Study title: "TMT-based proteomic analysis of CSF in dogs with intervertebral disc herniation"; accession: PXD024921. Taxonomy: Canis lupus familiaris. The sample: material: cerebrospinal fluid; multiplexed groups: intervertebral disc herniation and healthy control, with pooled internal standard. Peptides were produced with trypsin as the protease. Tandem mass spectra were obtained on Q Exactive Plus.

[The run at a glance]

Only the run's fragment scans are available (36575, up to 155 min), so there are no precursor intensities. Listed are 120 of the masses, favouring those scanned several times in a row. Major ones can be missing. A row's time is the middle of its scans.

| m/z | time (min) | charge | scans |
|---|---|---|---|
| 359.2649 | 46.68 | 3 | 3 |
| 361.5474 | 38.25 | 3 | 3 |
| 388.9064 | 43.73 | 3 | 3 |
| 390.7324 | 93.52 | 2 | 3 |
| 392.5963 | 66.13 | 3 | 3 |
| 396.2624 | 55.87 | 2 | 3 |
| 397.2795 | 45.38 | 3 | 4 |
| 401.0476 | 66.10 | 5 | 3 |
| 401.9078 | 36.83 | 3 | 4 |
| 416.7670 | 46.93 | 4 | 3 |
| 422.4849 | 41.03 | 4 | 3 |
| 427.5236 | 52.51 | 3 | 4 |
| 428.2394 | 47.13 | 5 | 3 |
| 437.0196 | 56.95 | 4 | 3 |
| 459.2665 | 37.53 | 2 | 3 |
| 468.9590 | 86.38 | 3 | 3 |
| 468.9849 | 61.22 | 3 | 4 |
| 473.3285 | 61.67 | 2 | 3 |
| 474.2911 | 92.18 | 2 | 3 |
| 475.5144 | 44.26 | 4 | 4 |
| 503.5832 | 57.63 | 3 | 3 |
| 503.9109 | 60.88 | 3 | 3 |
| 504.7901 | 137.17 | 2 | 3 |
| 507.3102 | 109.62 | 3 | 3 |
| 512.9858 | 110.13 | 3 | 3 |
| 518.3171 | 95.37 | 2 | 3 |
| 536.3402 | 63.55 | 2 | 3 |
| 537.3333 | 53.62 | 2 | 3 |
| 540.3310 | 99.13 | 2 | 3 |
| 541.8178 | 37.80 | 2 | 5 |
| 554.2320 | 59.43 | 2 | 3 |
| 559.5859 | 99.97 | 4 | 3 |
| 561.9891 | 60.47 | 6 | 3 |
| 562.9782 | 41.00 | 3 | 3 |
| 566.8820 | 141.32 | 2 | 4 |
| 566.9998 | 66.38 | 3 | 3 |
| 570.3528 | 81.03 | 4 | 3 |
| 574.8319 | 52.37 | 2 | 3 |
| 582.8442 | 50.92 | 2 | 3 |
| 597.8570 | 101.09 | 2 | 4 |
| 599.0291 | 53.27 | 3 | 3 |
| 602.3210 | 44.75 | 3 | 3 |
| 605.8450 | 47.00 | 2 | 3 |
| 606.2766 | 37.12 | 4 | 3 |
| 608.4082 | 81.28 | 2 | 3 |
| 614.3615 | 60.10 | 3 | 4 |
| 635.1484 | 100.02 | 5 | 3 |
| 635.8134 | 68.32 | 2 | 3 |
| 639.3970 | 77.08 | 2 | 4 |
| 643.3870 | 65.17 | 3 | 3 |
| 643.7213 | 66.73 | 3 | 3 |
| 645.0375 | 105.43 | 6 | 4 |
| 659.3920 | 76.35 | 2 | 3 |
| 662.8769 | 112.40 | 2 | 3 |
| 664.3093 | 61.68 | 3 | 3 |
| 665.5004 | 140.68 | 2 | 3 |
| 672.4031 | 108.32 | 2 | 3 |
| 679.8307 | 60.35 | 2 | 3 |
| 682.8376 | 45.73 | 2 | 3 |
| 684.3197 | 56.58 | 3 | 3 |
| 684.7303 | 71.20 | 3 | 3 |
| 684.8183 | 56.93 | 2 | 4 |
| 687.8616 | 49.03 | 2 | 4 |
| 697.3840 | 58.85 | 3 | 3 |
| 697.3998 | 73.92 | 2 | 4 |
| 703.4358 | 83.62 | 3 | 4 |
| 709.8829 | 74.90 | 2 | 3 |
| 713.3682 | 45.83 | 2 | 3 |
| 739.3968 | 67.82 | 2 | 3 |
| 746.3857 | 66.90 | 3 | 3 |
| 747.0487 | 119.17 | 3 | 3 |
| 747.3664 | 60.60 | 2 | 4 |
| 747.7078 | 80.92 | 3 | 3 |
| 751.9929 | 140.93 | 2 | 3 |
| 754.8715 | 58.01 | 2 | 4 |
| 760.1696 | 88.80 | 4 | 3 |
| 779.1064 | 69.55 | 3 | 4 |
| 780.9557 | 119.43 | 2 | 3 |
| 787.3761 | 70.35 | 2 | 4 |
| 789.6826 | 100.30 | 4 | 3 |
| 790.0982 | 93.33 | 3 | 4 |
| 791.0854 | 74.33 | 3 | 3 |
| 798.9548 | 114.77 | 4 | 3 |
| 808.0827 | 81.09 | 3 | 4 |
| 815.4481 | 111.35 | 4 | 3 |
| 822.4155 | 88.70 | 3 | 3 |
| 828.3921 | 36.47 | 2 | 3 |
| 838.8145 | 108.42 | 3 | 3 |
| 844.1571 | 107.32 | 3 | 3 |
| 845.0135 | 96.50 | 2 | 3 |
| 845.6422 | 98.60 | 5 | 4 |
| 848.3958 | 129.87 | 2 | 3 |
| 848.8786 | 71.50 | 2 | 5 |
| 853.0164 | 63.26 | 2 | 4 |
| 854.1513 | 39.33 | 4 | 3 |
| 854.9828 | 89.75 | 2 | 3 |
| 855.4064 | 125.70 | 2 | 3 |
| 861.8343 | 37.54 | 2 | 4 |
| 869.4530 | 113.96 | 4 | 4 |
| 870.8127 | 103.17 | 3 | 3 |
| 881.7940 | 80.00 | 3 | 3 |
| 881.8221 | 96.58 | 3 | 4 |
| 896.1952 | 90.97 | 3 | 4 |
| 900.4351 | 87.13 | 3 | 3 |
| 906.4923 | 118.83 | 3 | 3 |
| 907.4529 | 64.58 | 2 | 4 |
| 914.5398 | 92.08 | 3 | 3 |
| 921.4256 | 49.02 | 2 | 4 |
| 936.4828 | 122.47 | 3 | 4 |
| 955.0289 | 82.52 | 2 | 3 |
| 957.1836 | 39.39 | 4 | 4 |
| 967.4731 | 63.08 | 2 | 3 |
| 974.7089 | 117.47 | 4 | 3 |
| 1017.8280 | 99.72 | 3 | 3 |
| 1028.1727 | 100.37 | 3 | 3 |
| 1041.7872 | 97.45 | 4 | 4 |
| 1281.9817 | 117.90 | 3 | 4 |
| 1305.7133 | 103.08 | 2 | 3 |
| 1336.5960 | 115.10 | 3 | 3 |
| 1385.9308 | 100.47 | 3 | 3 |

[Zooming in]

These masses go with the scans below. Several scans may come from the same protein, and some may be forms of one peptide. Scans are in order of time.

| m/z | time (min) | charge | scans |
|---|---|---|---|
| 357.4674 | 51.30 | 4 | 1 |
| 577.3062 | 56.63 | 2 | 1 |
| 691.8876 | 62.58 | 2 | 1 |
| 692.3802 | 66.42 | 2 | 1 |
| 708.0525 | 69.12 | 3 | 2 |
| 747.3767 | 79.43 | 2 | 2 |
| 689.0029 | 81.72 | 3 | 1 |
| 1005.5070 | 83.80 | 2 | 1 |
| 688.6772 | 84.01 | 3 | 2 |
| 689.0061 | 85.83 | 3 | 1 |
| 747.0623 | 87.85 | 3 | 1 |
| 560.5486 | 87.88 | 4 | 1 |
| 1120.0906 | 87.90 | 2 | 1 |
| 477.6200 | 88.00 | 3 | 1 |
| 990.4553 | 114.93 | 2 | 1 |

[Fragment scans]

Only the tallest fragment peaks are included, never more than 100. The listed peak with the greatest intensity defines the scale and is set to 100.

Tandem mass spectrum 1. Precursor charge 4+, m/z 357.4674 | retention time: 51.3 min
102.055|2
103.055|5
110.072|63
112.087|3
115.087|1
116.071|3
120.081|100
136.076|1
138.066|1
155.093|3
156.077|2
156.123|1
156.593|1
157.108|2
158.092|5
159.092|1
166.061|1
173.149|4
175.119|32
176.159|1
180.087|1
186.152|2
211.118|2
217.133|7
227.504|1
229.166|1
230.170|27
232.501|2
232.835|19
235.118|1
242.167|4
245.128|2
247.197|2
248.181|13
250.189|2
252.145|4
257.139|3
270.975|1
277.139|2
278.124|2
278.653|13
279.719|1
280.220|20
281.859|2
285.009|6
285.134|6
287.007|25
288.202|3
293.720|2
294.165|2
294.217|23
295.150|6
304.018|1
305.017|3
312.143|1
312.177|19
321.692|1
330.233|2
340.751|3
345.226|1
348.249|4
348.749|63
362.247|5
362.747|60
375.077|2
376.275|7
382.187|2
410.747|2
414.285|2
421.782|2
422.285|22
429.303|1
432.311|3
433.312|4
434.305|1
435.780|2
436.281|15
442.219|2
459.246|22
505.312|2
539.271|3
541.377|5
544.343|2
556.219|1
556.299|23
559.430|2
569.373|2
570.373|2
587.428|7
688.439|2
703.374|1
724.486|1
First choice: [TMT6plex]-K[TMT6plex]HFPFHR (0.99)
Protein: Histidine-rich glycoprotein (FETUB, A0A8C0NY37)
Fragment matches: {"110.072": "Imm-H", "112.087": "Imm-R-NH3", "120.081": "Imm-F", "156.593": "y2(2+)", "157.108": "y1-H2O", "158.092": "y1-NH3", "175.119": "y1", "217.133": "internal-FP-CO", "230.170": "tag ion", "242.167": "b2(3+)", "245.128": "internal-FP", "257.139": "internal-HF-CO", "278.653": "y4(2+)", "285.134": "internal-HF", "294.165": "y2-H2O", "294.217": "b1(2+)", "295.150": "y2-NH3", "312.177": "y2", "362.747": "b2(2+)", "382.187": "internal-HFP", "436.281": "b3(2+)", "442.219": "y3-NH3", "459.246": "y3", "539.271": "y4-NH3", "556.299": "y4", "559.430": "a1", "587.428": "b1", "703.374": "y5", "724.486": "b2"}

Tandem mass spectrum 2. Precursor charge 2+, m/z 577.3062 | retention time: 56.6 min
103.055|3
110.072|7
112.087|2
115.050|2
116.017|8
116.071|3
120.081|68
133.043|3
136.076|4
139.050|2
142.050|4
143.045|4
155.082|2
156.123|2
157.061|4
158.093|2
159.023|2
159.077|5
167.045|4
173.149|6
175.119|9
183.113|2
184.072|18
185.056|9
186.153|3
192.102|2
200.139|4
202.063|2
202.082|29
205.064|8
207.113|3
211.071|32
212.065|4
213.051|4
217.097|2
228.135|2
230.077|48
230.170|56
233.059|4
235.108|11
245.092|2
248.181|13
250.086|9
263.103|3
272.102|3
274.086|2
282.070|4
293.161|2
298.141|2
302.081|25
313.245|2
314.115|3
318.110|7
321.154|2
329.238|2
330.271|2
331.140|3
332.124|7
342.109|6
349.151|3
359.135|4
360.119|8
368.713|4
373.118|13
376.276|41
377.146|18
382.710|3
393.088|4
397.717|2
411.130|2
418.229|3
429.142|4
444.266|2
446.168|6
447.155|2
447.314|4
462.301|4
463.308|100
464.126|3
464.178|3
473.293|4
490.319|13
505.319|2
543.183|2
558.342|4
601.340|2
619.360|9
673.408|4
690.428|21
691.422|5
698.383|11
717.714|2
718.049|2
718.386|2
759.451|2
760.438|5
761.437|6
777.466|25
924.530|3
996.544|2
First choice: NDFSNISK[TMT6plex] (0.95)
Protein: Histidine-rich glycoprotein (FETUB, A0A8C0NY37)
Fragment matches: {"120.081": "Imm-F", "200.139": "internal-NI-CO", "202.082": "a2", "207.113": "internal-FS-CO", "212.065": "b2-H2O", "213.051": "b2-NH3", "217.097": "internal-FS-H2O", "228.135": "internal-NI", "230.077": "b2", "230.170": "tag ion", "235.108": "internal-FS", "263.103": "internal-DF", "349.151": "a3", "359.135": "b3-H2O", "360.119": "b3-NH3", "376.276": "y1", "377.146": "b3", "446.168": "b4-H2O", "447.155": "b4-NH3", "463.308": "y2", "464.178": "b4", "673.408": "y4-NH3", "690.428": "y4", "759.451": "y5-H2O", "760.438": "y5-NH3", "777.466": "y5", "924.530": "y6"}

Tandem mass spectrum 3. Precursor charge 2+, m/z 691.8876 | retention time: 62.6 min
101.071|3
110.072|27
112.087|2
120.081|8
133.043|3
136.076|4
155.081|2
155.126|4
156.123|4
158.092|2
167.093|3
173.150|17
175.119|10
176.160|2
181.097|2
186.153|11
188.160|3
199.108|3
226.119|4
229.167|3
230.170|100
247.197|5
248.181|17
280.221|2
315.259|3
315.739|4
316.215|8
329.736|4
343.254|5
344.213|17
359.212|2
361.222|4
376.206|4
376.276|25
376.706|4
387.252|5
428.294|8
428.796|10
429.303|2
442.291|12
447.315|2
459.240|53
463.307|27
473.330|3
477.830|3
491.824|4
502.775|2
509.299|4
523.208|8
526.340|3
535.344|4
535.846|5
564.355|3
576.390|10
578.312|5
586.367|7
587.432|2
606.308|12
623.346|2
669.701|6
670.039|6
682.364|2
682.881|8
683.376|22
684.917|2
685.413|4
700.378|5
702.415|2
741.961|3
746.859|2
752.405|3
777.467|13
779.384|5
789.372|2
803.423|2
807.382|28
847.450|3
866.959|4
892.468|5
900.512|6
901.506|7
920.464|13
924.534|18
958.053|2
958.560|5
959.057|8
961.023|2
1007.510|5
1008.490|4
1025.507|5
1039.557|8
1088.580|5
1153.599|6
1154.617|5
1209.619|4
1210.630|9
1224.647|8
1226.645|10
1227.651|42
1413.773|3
Against scan 2, this peptide measures about 229.16 Da heavier. Recurring here: scan 2's y1, y2, y5 and y6. Moved by the same mass: that scan's b2 to 459.240, b3 to 606.308.
First choice: [TMT6plex]-NDFSNISK[TMT6plex] (0.99)
Protein: Histidine-rich glycoprotein (FETUB, A0A8C0NY37)
Fragment matches: {"120.081": "Imm-F", "230.170": "tag ion", "316.215": "a1", "344.213": "b1", "376.276": "y1", "459.240": "b2", "463.307": "y2", "576.390": "y3", "578.312": "a3", "606.308": "b3", "682.881": "p-H2O(2+)", "683.376": "p-NH3(2+)", "777.467": "y5", "779.384": "a5", "789.372": "b5-H2O", "807.382": "b5", "892.468": "a6", "920.464": "b6", "924.534": "y6", "1039.557": "y7"}

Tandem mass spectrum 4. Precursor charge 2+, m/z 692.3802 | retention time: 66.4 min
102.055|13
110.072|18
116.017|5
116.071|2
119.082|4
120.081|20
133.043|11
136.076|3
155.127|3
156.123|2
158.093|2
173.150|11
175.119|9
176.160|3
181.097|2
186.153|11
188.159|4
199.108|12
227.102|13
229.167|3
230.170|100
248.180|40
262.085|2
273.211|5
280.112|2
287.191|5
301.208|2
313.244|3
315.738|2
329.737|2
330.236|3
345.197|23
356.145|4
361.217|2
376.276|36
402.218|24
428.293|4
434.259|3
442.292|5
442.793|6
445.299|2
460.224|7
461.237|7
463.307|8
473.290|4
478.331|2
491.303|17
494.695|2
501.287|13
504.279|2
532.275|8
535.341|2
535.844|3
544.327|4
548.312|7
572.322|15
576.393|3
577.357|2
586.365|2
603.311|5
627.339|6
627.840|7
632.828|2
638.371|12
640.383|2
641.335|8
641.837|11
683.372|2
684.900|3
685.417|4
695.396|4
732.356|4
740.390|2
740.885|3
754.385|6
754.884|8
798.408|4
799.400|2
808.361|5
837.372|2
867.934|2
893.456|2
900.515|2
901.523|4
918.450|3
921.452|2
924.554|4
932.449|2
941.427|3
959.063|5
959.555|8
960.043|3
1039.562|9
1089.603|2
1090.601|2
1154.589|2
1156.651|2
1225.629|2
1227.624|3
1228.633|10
Relative to scan 3, the neutral mass is about 0.99 Da heavier. The peaks in common include scan 3's y1, y2, y3 and y7. Moved by the same mass: that scan's b1 to 345.197, b2 to 460.224, b5 to 808.361, b6 to 921.452.
First choice: [TMT6plex]-N[Deamidated]DFSNISK[TMT6plex] (0.98)
Protein: Histidine-rich glycoprotein (FETUB, A0A8C0NY37)
Fragment matches: {"120.081": "Imm-F", "230.170": "tag ion", "345.197": "b1", "376.276": "y1", "445.299": "y2-H2O", "460.224": "b2", "463.307": "y2", "576.393": "y3", "683.372": "p-H2O(2+)", "808.361": "b5", "893.456": "a6", "921.452": "b6", "1039.562": "y7"}

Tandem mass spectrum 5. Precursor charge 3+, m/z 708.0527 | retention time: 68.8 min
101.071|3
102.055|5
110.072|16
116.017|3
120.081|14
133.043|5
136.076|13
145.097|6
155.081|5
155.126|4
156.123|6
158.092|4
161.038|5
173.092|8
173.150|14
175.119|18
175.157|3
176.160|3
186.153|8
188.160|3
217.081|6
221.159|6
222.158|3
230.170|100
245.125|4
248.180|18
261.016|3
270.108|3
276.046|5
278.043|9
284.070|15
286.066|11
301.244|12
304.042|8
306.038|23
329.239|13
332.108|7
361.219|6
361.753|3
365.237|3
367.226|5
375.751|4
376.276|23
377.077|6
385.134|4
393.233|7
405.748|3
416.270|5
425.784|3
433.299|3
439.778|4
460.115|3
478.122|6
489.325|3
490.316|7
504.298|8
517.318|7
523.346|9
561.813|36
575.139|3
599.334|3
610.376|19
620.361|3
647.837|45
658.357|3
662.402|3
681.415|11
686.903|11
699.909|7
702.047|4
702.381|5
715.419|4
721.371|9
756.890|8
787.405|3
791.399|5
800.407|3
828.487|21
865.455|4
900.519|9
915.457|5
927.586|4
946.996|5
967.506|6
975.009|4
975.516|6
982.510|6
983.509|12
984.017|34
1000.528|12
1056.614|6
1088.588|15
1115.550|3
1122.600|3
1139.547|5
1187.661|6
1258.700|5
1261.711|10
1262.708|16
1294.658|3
First choice: [TMT6plex]-YK[TMT6plex]QEN[Deamidated]GDFASFK[TMT6plex] (0.99)
Protein: Histidine-rich glycoprotein (FETUB, A0A8C0NY37)
Fragment matches: {"101.071": "Imm-Q", "102.055": "Imm-E", "120.081": "Imm-F", "136.076": "Imm-Y", "230.170": "tag ion", "365.237": "a1", "375.751": "b2(2+)", "376.276": "y1", "393.233": "b1", "439.778": "b3(2+)", "504.298": "b4(2+)", "523.346": "y2", "561.813": "b5(2+)", "610.376": "y3", "647.837": "b7(2+)", "681.415": "y4", "702.047": "p-H2O(3+)", "702.381": "p-NH3(3+)", "721.371": "b8(2+)", "756.890": "b9(2+)", "791.399": "b10-H2O(2+)", "800.407": "b10(2+)", "828.487": "y5", "865.455": "y11(2+)", "982.510": "y7-H2O", "983.509": "y7-NH3", "1000.528": "y7", "1115.550": "y8", "1294.658": "b7"}

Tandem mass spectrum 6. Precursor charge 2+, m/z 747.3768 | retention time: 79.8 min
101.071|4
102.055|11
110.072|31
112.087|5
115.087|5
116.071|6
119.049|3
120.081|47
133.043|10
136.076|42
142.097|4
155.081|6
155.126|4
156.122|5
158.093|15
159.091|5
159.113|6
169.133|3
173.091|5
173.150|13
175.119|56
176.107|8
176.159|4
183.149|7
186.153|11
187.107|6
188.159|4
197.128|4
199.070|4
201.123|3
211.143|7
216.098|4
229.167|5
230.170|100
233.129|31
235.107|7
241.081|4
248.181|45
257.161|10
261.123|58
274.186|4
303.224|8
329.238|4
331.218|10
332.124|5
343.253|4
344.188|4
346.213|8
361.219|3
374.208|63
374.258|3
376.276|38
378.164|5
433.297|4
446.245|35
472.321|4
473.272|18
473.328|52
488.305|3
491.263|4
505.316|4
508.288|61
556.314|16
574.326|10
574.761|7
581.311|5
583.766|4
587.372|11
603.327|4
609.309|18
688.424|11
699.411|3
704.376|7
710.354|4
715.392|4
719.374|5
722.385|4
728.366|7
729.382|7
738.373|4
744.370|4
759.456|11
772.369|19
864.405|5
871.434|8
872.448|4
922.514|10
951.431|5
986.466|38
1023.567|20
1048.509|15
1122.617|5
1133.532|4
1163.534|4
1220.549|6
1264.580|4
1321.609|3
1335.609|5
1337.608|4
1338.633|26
First choice: [TMT6plex]-TN[Deamidated]YYVDFSVR (0.99)
Protein: Histidine-rich glycoprotein (FETUB, A0A8C0NY37)
Fragment matches: {"112.087": "Imm-R-NH3", "120.081": "Imm-F", "136.076": "Imm-Y", "158.093": "y1-NH3", "175.119": "y1", "230.170": "tag ion", "257.161": "y2-NH3", "274.186": "y2", "303.224": "a1", "331.218": "b1", "344.188": "y3-NH3", "361.219": "y3", "378.164": "internal-YVD", "446.245": "b2", "491.263": "y4-NH3", "508.288": "y4", "581.311": "a3", "609.309": "b3", "704.376": "y6-H2O", "722.385": "y6", "738.373": "p-H2O(2+)", "772.369": "b4", "871.434": "b5", "986.466": "b6", "1048.509": "y8", "1133.532": "b7", "1163.534": "y9"}

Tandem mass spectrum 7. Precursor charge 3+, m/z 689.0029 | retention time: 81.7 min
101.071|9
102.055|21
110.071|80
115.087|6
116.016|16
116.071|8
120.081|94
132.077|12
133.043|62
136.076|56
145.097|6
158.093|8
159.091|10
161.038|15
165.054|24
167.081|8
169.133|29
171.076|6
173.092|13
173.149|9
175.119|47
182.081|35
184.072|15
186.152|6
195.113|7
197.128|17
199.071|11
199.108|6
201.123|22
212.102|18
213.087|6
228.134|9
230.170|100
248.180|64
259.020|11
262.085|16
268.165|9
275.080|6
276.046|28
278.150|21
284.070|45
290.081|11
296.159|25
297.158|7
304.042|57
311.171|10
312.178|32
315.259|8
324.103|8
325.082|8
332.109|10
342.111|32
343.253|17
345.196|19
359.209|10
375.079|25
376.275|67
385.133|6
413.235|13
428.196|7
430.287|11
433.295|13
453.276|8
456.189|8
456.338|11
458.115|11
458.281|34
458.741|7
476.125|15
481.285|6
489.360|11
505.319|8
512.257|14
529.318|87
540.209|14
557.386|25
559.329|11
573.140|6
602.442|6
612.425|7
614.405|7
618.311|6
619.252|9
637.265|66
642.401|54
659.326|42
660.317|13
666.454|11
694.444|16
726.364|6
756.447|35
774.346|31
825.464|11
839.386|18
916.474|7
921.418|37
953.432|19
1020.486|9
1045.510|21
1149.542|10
First choice: [TMT6plex]-DIAINC[Carbamidomethyl]EVFN[Deamidated]FAEHR (0.99)
Protein: Histidine-rich glycoprotein (FETUB, A0A8C0NY37)
Fragment matches: {"102.055": "Imm-E", "110.071": "Imm-H", "120.081": "Imm-F", "133.043": "Imm-C(cam)", "158.093": "y1-NH3", "175.119": "y1", "230.170": "tag ion", "312.178": "y2", "345.196": "b1", "430.287": "a2", "458.281": "b2", "512.257": "y4", "529.318": "b3", "614.405": "a4", "642.401": "b4", "659.326": "y5", "756.447": "b5", "774.346": "y6", "916.474": "b6", "921.418": "y7", "1020.486": "y8", "1045.510": "b7", "1149.542": "y9"}

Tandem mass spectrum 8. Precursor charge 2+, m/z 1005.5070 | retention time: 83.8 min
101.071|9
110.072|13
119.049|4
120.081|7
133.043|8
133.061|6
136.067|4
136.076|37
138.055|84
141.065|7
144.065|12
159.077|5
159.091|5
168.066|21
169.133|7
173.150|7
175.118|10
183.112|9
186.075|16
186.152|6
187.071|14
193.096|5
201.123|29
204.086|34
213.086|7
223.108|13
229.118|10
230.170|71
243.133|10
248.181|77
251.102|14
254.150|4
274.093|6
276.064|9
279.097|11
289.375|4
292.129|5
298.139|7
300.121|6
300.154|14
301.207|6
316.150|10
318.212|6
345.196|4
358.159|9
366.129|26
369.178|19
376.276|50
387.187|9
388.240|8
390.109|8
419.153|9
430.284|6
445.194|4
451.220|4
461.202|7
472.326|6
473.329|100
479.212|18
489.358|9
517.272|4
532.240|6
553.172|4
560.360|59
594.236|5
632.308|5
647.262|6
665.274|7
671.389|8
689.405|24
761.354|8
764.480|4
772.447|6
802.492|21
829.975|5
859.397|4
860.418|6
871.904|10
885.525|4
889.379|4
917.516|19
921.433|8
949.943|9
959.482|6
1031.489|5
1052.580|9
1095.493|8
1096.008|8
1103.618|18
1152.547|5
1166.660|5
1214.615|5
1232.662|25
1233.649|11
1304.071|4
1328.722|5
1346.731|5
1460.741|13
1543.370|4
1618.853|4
First choice: ADLSYDIEVSDLESPK[TMT6plex] (0.99)
Protein: Histidine-rich glycoprotein (FETUB, A0A8C0NY37)
Fragment matches: {"136.076": "Imm-Y", "159.077": "a2", "187.071": "b2", "230.170": "tag ion", "298.139": "internal-DLS-H2O", "300.154": "b3", "316.150": "internal-DLS", "358.159": "internal-DIE", "366.129": "internal-SYD", "369.178": "b4-H2O", "376.276": "y1", "387.187": "b4", "445.194": "internal-SDLE", "473.329": "y2", "479.212": "internal-DLSY", "532.240": "b5-H2O", "560.360": "y3", "647.262": "b6-H2O", "665.274": "b6", "671.389": "y4-H2O", "689.405": "y4", "802.492": "y5", "889.379": "b8-H2O", "917.516": "y6", "1103.618": "y8", "1232.662": "y9", "1328.722": "y10-NH3"}

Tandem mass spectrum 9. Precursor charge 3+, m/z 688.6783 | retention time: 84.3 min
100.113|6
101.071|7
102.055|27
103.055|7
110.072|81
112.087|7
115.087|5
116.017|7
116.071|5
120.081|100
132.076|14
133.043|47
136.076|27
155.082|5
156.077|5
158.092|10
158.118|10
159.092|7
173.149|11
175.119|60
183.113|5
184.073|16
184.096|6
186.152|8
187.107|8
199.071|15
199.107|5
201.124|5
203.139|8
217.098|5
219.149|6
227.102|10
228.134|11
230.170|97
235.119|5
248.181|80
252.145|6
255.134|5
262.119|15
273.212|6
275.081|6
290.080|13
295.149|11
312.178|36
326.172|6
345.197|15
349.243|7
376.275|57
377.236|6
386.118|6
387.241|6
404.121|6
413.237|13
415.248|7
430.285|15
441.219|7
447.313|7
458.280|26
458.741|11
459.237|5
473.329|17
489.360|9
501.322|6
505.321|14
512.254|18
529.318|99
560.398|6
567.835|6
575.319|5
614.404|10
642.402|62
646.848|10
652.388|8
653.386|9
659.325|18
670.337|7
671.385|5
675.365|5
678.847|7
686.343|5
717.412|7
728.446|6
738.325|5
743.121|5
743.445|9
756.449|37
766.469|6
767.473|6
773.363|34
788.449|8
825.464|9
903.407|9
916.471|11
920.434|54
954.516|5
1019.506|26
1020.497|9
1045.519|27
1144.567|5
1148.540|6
Against scan 7, the neutral mass is about 0.97 Da lighter. Recurring here: scan 7's b4, b5, b6, b7, y1, y2, y4 and y5. Moved by the same mass: scan 7's y6 to 773.363, y7 to 920.434, y8 to 1019.506.
First choice: [TMT6plex]-DIAINC[Carbamidomethyl]EVFNFAEHR (0.99)
Protein: Histidine-rich glycoprotein (FETUB, A0A8C0NY37)
Fragment matches: {"102.055": "Imm-E", "110.072": "Imm-H", "112.087": "Imm-R-NH3", "120.081": "Imm-F", "133.043": "Imm-C(cam)", "158.092": "y1-NH3", "175.119": "y1", "228.134": "internal-IN", "230.170": "tag ion", "262.119": "internal-FN", "275.081": "internal-NC[Carbamidomethyl]", "290.080": "internal-C[Carbamidomethyl]E", "295.149": "y2-NH3", "312.178": "y2", "345.197": "b1", "404.121": "internal-NC[Carbamidomethyl]E", "430.285": "a2", "441.219": "y3", "458.280": "b2", "501.322": "a3", "512.254": "y4", "529.318": "b3", "614.404": "a4", "642.402": "b4", "659.325": "y5", "728.446": "a5", "756.449": "b5", "773.363": "y6", "903.407": "y7-NH3", "916.471": "b6", "920.434": "y7", "1019.506": "y8", "1045.519": "b7", "1148.540": "y9"}

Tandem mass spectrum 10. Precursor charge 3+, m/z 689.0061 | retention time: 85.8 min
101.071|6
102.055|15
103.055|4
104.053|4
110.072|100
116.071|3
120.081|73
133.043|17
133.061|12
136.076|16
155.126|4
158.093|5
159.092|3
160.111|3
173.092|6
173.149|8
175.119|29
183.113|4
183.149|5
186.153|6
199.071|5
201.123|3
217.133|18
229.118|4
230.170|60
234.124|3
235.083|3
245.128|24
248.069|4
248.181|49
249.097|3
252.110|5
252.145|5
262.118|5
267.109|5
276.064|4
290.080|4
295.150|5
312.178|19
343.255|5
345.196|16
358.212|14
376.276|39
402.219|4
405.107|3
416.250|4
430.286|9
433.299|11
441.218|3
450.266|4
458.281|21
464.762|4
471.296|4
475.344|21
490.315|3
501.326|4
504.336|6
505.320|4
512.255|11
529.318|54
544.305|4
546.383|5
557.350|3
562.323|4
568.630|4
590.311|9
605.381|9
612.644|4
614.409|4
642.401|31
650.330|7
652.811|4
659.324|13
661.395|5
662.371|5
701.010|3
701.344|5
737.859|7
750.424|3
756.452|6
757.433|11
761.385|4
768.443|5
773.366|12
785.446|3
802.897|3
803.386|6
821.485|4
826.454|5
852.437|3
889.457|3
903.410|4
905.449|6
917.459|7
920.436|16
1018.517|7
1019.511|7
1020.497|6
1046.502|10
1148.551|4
Same precursor as scan 7, but 4 min later. A modification may sit on another residue here, which would move the fragments between the two sites. The peaks in common include scan 7's b1, b2, b3, b4, y1, y2, y4 and y5.
First choice: [TMT6plex]-DIAIN[Deamidated]C[Carbamidomethyl]EVFNFAEHR (0.99)
Protein: Histidine-rich glycoprotein (FETUB, A0A8C0NY37)
Fragment matches: {"102.055": "Imm-E", "110.072": "Imm-H", "120.081": "Imm-F", "133.043": "Imm-C(cam)", "158.093": "y1-NH3", "175.119": "y1", "201.123": "internal-IN[Deamidated]-CO", "229.118": "internal-IN[Deamidated]", "230.170": "tag ion", "234.124": "internal-FN-CO", "248.069": "internal-N[Deamidated]C[Carbamidomethyl]-CO", "249.097": "internal-EH-H2O", "262.118": "internal-FN", "267.109": "internal-EH", "276.064": "internal-N[Deamidated]C[Carbamidomethyl]", "290.080": "internal-C[Carbamidomethyl]E", "295.150": "y2-NH3", "312.178": "y2", "345.196": "b1", "405.107": "internal-N[Deamidated]C[Carbamidomethyl]E", "430.286": "a2", "441.218": "y3", "458.281": "b2", "501.326": "a3", "512.255": "y4", "529.318": "b3", "614.409": "a4", "642.401": "b4", "659.324": "y5", "757.433": "b5", "773.366": "y6", "903.410": "y7-NH3", "917.459": "b6", "920.436": "y7", "1019.511": "y8", "1046.502": "b7", "1148.551": "y9"}

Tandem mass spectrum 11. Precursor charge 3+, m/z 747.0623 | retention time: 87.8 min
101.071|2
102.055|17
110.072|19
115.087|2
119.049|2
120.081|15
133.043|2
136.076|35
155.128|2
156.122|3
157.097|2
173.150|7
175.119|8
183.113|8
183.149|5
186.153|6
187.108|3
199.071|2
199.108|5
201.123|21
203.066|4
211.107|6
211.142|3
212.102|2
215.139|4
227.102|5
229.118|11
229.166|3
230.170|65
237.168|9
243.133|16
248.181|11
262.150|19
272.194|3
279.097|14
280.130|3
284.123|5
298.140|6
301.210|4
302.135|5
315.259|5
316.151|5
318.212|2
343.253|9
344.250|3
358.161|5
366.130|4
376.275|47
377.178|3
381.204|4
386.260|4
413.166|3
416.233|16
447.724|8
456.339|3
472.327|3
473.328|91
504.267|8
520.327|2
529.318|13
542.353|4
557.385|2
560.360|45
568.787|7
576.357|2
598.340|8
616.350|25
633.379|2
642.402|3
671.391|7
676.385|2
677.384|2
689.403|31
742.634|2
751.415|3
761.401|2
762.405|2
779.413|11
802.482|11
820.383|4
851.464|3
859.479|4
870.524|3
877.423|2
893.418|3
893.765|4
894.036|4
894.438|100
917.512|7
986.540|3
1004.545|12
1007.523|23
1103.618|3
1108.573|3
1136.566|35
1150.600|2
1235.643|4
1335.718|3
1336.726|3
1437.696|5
Relative to scan 8, this peptide measures about 229.17 Da heavier. The peaks in common include scan 8's y1, y2, y3, y4, y5, y6 and y8. Shifted by that mass: that scan's b2 to 416.233, b3 to 529.318, b4 to 616.350, b6 to 894.438.
First choice: [TMT6plex]-ADLSYDIEVSDLESPK[TMT6plex] (0.99)
Protein: Histidine-rich glycoprotein (FETUB, A0A8C0NY37)
Fragment matches: {"102.055": "Imm-E", "136.076": "Imm-Y", "183.113": "internal-LS-H2O", "187.108": "internal-VS", "201.123": "internal-LS", "203.066": "internal-SD", "215.139": "internal-IE-CO", "229.118": "internal-DL", "230.170": "tag ion", "237.168": "y2(2+)", "243.133": "internal-IE", "279.097": "internal-YD", "284.123": "internal-VSD-H2O", "298.140": "internal-DLS-H2O", "301.210": "b1", "302.135": "internal-VSD", "316.151": "internal-DLS", "358.161": "internal-DIE", "366.130": "internal-SYD", "376.275": "y1", "416.233": "b2", "473.328": "y2", "529.318": "b3", "542.353": "y3-H2O", "560.360": "y3", "598.340": "b4-H2O", "616.350": "b4", "671.391": "y4-H2O", "689.403": "y4", "751.415": "a5", "761.401": "b5-H2O", "779.413": "b5", "802.482": "y5", "894.438": "b6", "917.512": "y6", "986.540": "y7-H2O", "1004.545": "y7", "1007.523": "b7", "1103.618": "y8", "1108.573": "a8", "1136.566": "b8", "1235.643": "b9", "1437.696": "b11"}

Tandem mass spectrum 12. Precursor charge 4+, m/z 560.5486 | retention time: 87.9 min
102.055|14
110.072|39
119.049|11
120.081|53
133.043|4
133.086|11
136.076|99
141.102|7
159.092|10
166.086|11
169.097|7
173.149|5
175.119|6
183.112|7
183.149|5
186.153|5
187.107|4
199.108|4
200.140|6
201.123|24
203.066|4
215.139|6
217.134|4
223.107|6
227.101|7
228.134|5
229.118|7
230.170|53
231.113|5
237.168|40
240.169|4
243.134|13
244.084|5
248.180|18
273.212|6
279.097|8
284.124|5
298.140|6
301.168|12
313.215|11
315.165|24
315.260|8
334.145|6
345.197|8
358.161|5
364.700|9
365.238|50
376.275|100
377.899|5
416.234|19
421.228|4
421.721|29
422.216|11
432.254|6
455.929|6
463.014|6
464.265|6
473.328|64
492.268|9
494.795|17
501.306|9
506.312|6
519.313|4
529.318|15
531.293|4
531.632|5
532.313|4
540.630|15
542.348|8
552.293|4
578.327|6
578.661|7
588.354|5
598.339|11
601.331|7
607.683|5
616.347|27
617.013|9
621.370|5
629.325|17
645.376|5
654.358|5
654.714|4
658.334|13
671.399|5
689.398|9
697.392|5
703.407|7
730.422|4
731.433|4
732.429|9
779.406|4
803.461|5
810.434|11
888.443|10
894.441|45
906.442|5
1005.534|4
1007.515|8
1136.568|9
Same neutral mass as scan 11, at another charge and at about the same time. The peaks in common include scan 11's b5, b6, b7, b8, y1, y2, y2(2+) and y4.
First choice: [TMT6plex]-ADLSYDIEVSDLESPK[TMT6plex] (0.99)
Protein: Histidine-rich glycoprotein (FETUB, A0A8C0NY37)
Fragment matches: {"102.055": "Imm-E", "136.076": "Imm-Y", "230.170": "tag ion", "237.168": "y2(2+)", "273.212": "a1", "358.161": "internal-DIE", "376.275": "y1", "416.234": "b2", "473.328": "y2", "529.318": "b3", "542.348": "y3-H2O", "588.354": "a4", "598.339": "b4-H2O", "616.347": "b4", "671.399": "y4-H2O", "689.398": "y4", "779.406": "b5", "894.441": "b6", "1007.515": "b7", "1136.568": "b8"}

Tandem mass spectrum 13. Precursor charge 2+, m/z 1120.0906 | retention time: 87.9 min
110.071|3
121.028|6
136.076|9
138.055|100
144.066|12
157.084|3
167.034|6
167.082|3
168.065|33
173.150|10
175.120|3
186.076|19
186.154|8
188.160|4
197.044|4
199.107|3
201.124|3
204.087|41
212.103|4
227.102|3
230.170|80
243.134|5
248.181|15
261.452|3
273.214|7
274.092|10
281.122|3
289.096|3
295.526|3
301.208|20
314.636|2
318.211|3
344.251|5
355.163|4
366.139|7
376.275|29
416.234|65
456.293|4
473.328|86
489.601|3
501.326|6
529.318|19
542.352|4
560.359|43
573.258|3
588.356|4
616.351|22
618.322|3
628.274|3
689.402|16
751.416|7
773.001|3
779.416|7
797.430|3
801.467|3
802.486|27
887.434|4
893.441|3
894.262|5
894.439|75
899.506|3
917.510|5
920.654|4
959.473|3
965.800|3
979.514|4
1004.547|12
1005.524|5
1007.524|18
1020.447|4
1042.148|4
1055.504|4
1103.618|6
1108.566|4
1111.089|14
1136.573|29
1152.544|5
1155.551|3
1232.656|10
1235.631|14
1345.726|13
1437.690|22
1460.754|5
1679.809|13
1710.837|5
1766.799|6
The same neutral mass as scan 12, in a different charge state and at about the same time. Recurring here: scan 12's b4, b5, b6, b7, b8, y1, y2 and y4.
First choice: [TMT6plex]-ADLSYDIEVSDLESPK[TMT6plex] (0.99)
Protein: Histidine-rich glycoprotein (FETUB, A0A8C0NY37)
Fragment matches: {"136.076": "Imm-Y", "201.124": "internal-LS", "230.170": "tag ion", "243.134": "internal-IE", "273.214": "a1", "301.208": "b1", "376.275": "y1", "416.234": "b2", "473.328": "y2", "501.326": "a3", "529.318": "b3", "542.352": "y3-H2O", "560.359": "y3", "588.356": "a4", "616.351": "b4", "689.402": "y4", "751.416": "a5", "779.416": "b5", "802.486": "y5", "894.439": "b6", "899.506": "y6-H2O", "917.510": "y6", "1004.547": "y7", "1007.524": "b7", "1103.618": "y8", "1108.566": "a8", "1111.089": "p-H2O(2+)", "1136.573": "b8", "1232.656": "y9", "1235.631": "b9", "1345.726": "y10", "1437.690": "b11", "1460.754": "y11", "1679.809": "b13"}

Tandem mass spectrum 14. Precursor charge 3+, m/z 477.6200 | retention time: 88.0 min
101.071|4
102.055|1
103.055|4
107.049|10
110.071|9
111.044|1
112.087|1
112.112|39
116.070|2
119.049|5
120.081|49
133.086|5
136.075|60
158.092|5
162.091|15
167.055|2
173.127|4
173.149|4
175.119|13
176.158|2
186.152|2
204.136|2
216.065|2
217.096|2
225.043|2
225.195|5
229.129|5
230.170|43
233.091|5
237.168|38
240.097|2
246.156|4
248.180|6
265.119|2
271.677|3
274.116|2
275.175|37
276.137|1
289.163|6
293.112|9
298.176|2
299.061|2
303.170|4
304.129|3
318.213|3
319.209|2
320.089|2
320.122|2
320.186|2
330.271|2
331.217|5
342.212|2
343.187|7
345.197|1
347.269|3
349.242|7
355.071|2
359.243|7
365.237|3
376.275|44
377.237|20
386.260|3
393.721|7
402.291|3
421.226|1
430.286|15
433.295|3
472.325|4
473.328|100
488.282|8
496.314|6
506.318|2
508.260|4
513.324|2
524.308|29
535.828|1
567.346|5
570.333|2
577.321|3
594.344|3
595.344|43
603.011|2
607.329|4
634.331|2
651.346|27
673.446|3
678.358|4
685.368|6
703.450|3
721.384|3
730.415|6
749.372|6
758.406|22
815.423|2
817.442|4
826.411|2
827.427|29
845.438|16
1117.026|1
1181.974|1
First choice: [TMT6plex]-FFAYSLPK[TMT6plex] (0.99)
Protein: Histidine-rich glycoprotein (FETUB, A0A8C0NY37)
Fragment matches: {"120.081": "Imm-F", "136.075": "Imm-Y", "230.170": "tag ion", "237.168": "y2(2+)", "298.176": "internal-SLP", "349.242": "a1", "376.275": "y1", "377.237": "b1", "473.328": "y2", "496.314": "a2", "524.308": "b2", "567.346": "a3", "595.344": "b3", "673.446": "y4", "730.415": "a4", "758.406": "b4", "817.442": "a5", "827.427": "b5-H2O", "845.438": "b5"}

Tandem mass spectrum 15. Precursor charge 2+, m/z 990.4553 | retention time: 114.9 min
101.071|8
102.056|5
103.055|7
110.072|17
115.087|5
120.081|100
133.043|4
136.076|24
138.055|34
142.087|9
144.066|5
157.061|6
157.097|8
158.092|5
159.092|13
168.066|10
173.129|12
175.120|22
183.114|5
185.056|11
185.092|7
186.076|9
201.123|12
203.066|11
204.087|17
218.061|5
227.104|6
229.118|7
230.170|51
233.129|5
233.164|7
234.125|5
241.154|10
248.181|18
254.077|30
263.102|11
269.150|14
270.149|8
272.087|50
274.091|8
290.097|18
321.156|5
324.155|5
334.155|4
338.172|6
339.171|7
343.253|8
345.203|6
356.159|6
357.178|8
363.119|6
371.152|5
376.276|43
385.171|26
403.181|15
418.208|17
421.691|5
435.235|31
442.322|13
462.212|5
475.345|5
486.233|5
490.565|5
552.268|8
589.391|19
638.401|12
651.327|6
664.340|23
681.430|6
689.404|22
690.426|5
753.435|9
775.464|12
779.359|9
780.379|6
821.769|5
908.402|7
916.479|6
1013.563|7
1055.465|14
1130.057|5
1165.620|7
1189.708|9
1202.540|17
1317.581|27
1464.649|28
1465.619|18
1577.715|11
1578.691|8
First choice: DSSILFDFFEDTQPYR (0.99)
Protein: Histidine-rich glycoprotein (FETUB, A0A8C0NY37)
Fragment matches: {"101.071": "Imm-Q", "102.056": "Imm-E", "120.081": "Imm-F", "136.076": "Imm-Y", "158.092": "y1-NH3", "173.129": "internal-SI-CO", "175.120": "y1", "183.114": "internal-SI-H2O", "185.056": "b2-H2O", "201.123": "internal-SI", "203.066": "b2", "263.102": "internal-FD", "272.087": "b3-H2O", "290.097": "b3", "321.156": "y2-NH3", "385.171": "b4-H2O", "403.181": "b4", "418.208": "y3-NH3", "435.235": "y3", "664.340": "y5", "779.359": "y6", "908.402": "y7", "1055.465": "y8", "1202.540": "y9", "1317.581": "y10", "1464.649": "y11", "1577.715": "y12"}

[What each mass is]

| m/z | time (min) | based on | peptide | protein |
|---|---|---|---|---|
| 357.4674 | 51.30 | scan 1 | [TMT6plex]-K[TMT6plex]HFPFHR | FETUB |
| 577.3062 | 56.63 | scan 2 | NDFSNISK[TMT6plex] | FETUB |
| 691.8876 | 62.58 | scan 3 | [TMT6plex]-NDFSNISK[TMT6plex] | FETUB |
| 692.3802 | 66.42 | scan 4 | [TMT6plex]-N[Deamidated]DFSNISK[TMT6plex] | FETUB |
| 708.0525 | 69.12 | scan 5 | [TMT6plex]-YK[TMT6plex]QEN[Deamidated]GDFASFK[TMT6plex] | FETUB |
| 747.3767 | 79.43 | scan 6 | [TMT6plex]-TN[Deamidated]YYVDFSVR | FETUB |
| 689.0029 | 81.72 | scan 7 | [TMT6plex]-DIAINC[Carbamidomethyl]EVFN[Deamidated]FAEHR | FETUB |
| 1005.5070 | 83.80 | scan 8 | ADLSYDIEVSDLESPK[TMT6plex] | FETUB |
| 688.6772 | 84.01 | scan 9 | [TMT6plex]-DIAINC[Carbamidomethyl]EVFNFAEHR | FETUB |
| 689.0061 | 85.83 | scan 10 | [TMT6plex]-DIAIN[Deamidated]C[Carbamidomethyl]EVFNFAEHR | FETUB |
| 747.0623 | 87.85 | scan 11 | [TMT6plex]-ADLSYDIEVSDLESPK[TMT6plex] | FETUB |
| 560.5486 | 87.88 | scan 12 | [TMT6plex]-ADLSYDIEVSDLESPK[TMT6plex] | FETUB |
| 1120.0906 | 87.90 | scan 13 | [TMT6plex]-ADLSYDIEVSDLESPK[TMT6plex] | FETUB |
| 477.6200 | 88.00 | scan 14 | [TMT6plex]-FFAYSLPK[TMT6plex] | FETUB |
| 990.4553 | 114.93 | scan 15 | DSSILFDFFEDTQPYR | FETUB |

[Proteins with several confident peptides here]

- Scans 1, 2, 3, 4, 5, 6, 7, 8, 9, 10, 11, 12, 13, 14 and 15: 8 peptides of Histidine-rich glycoprotein (FETUB, A0A8C0NY37). These scans cover residues 310-325, 335-346, 362-371, 391-421, 591-597 and 655-670 of its 670 residues.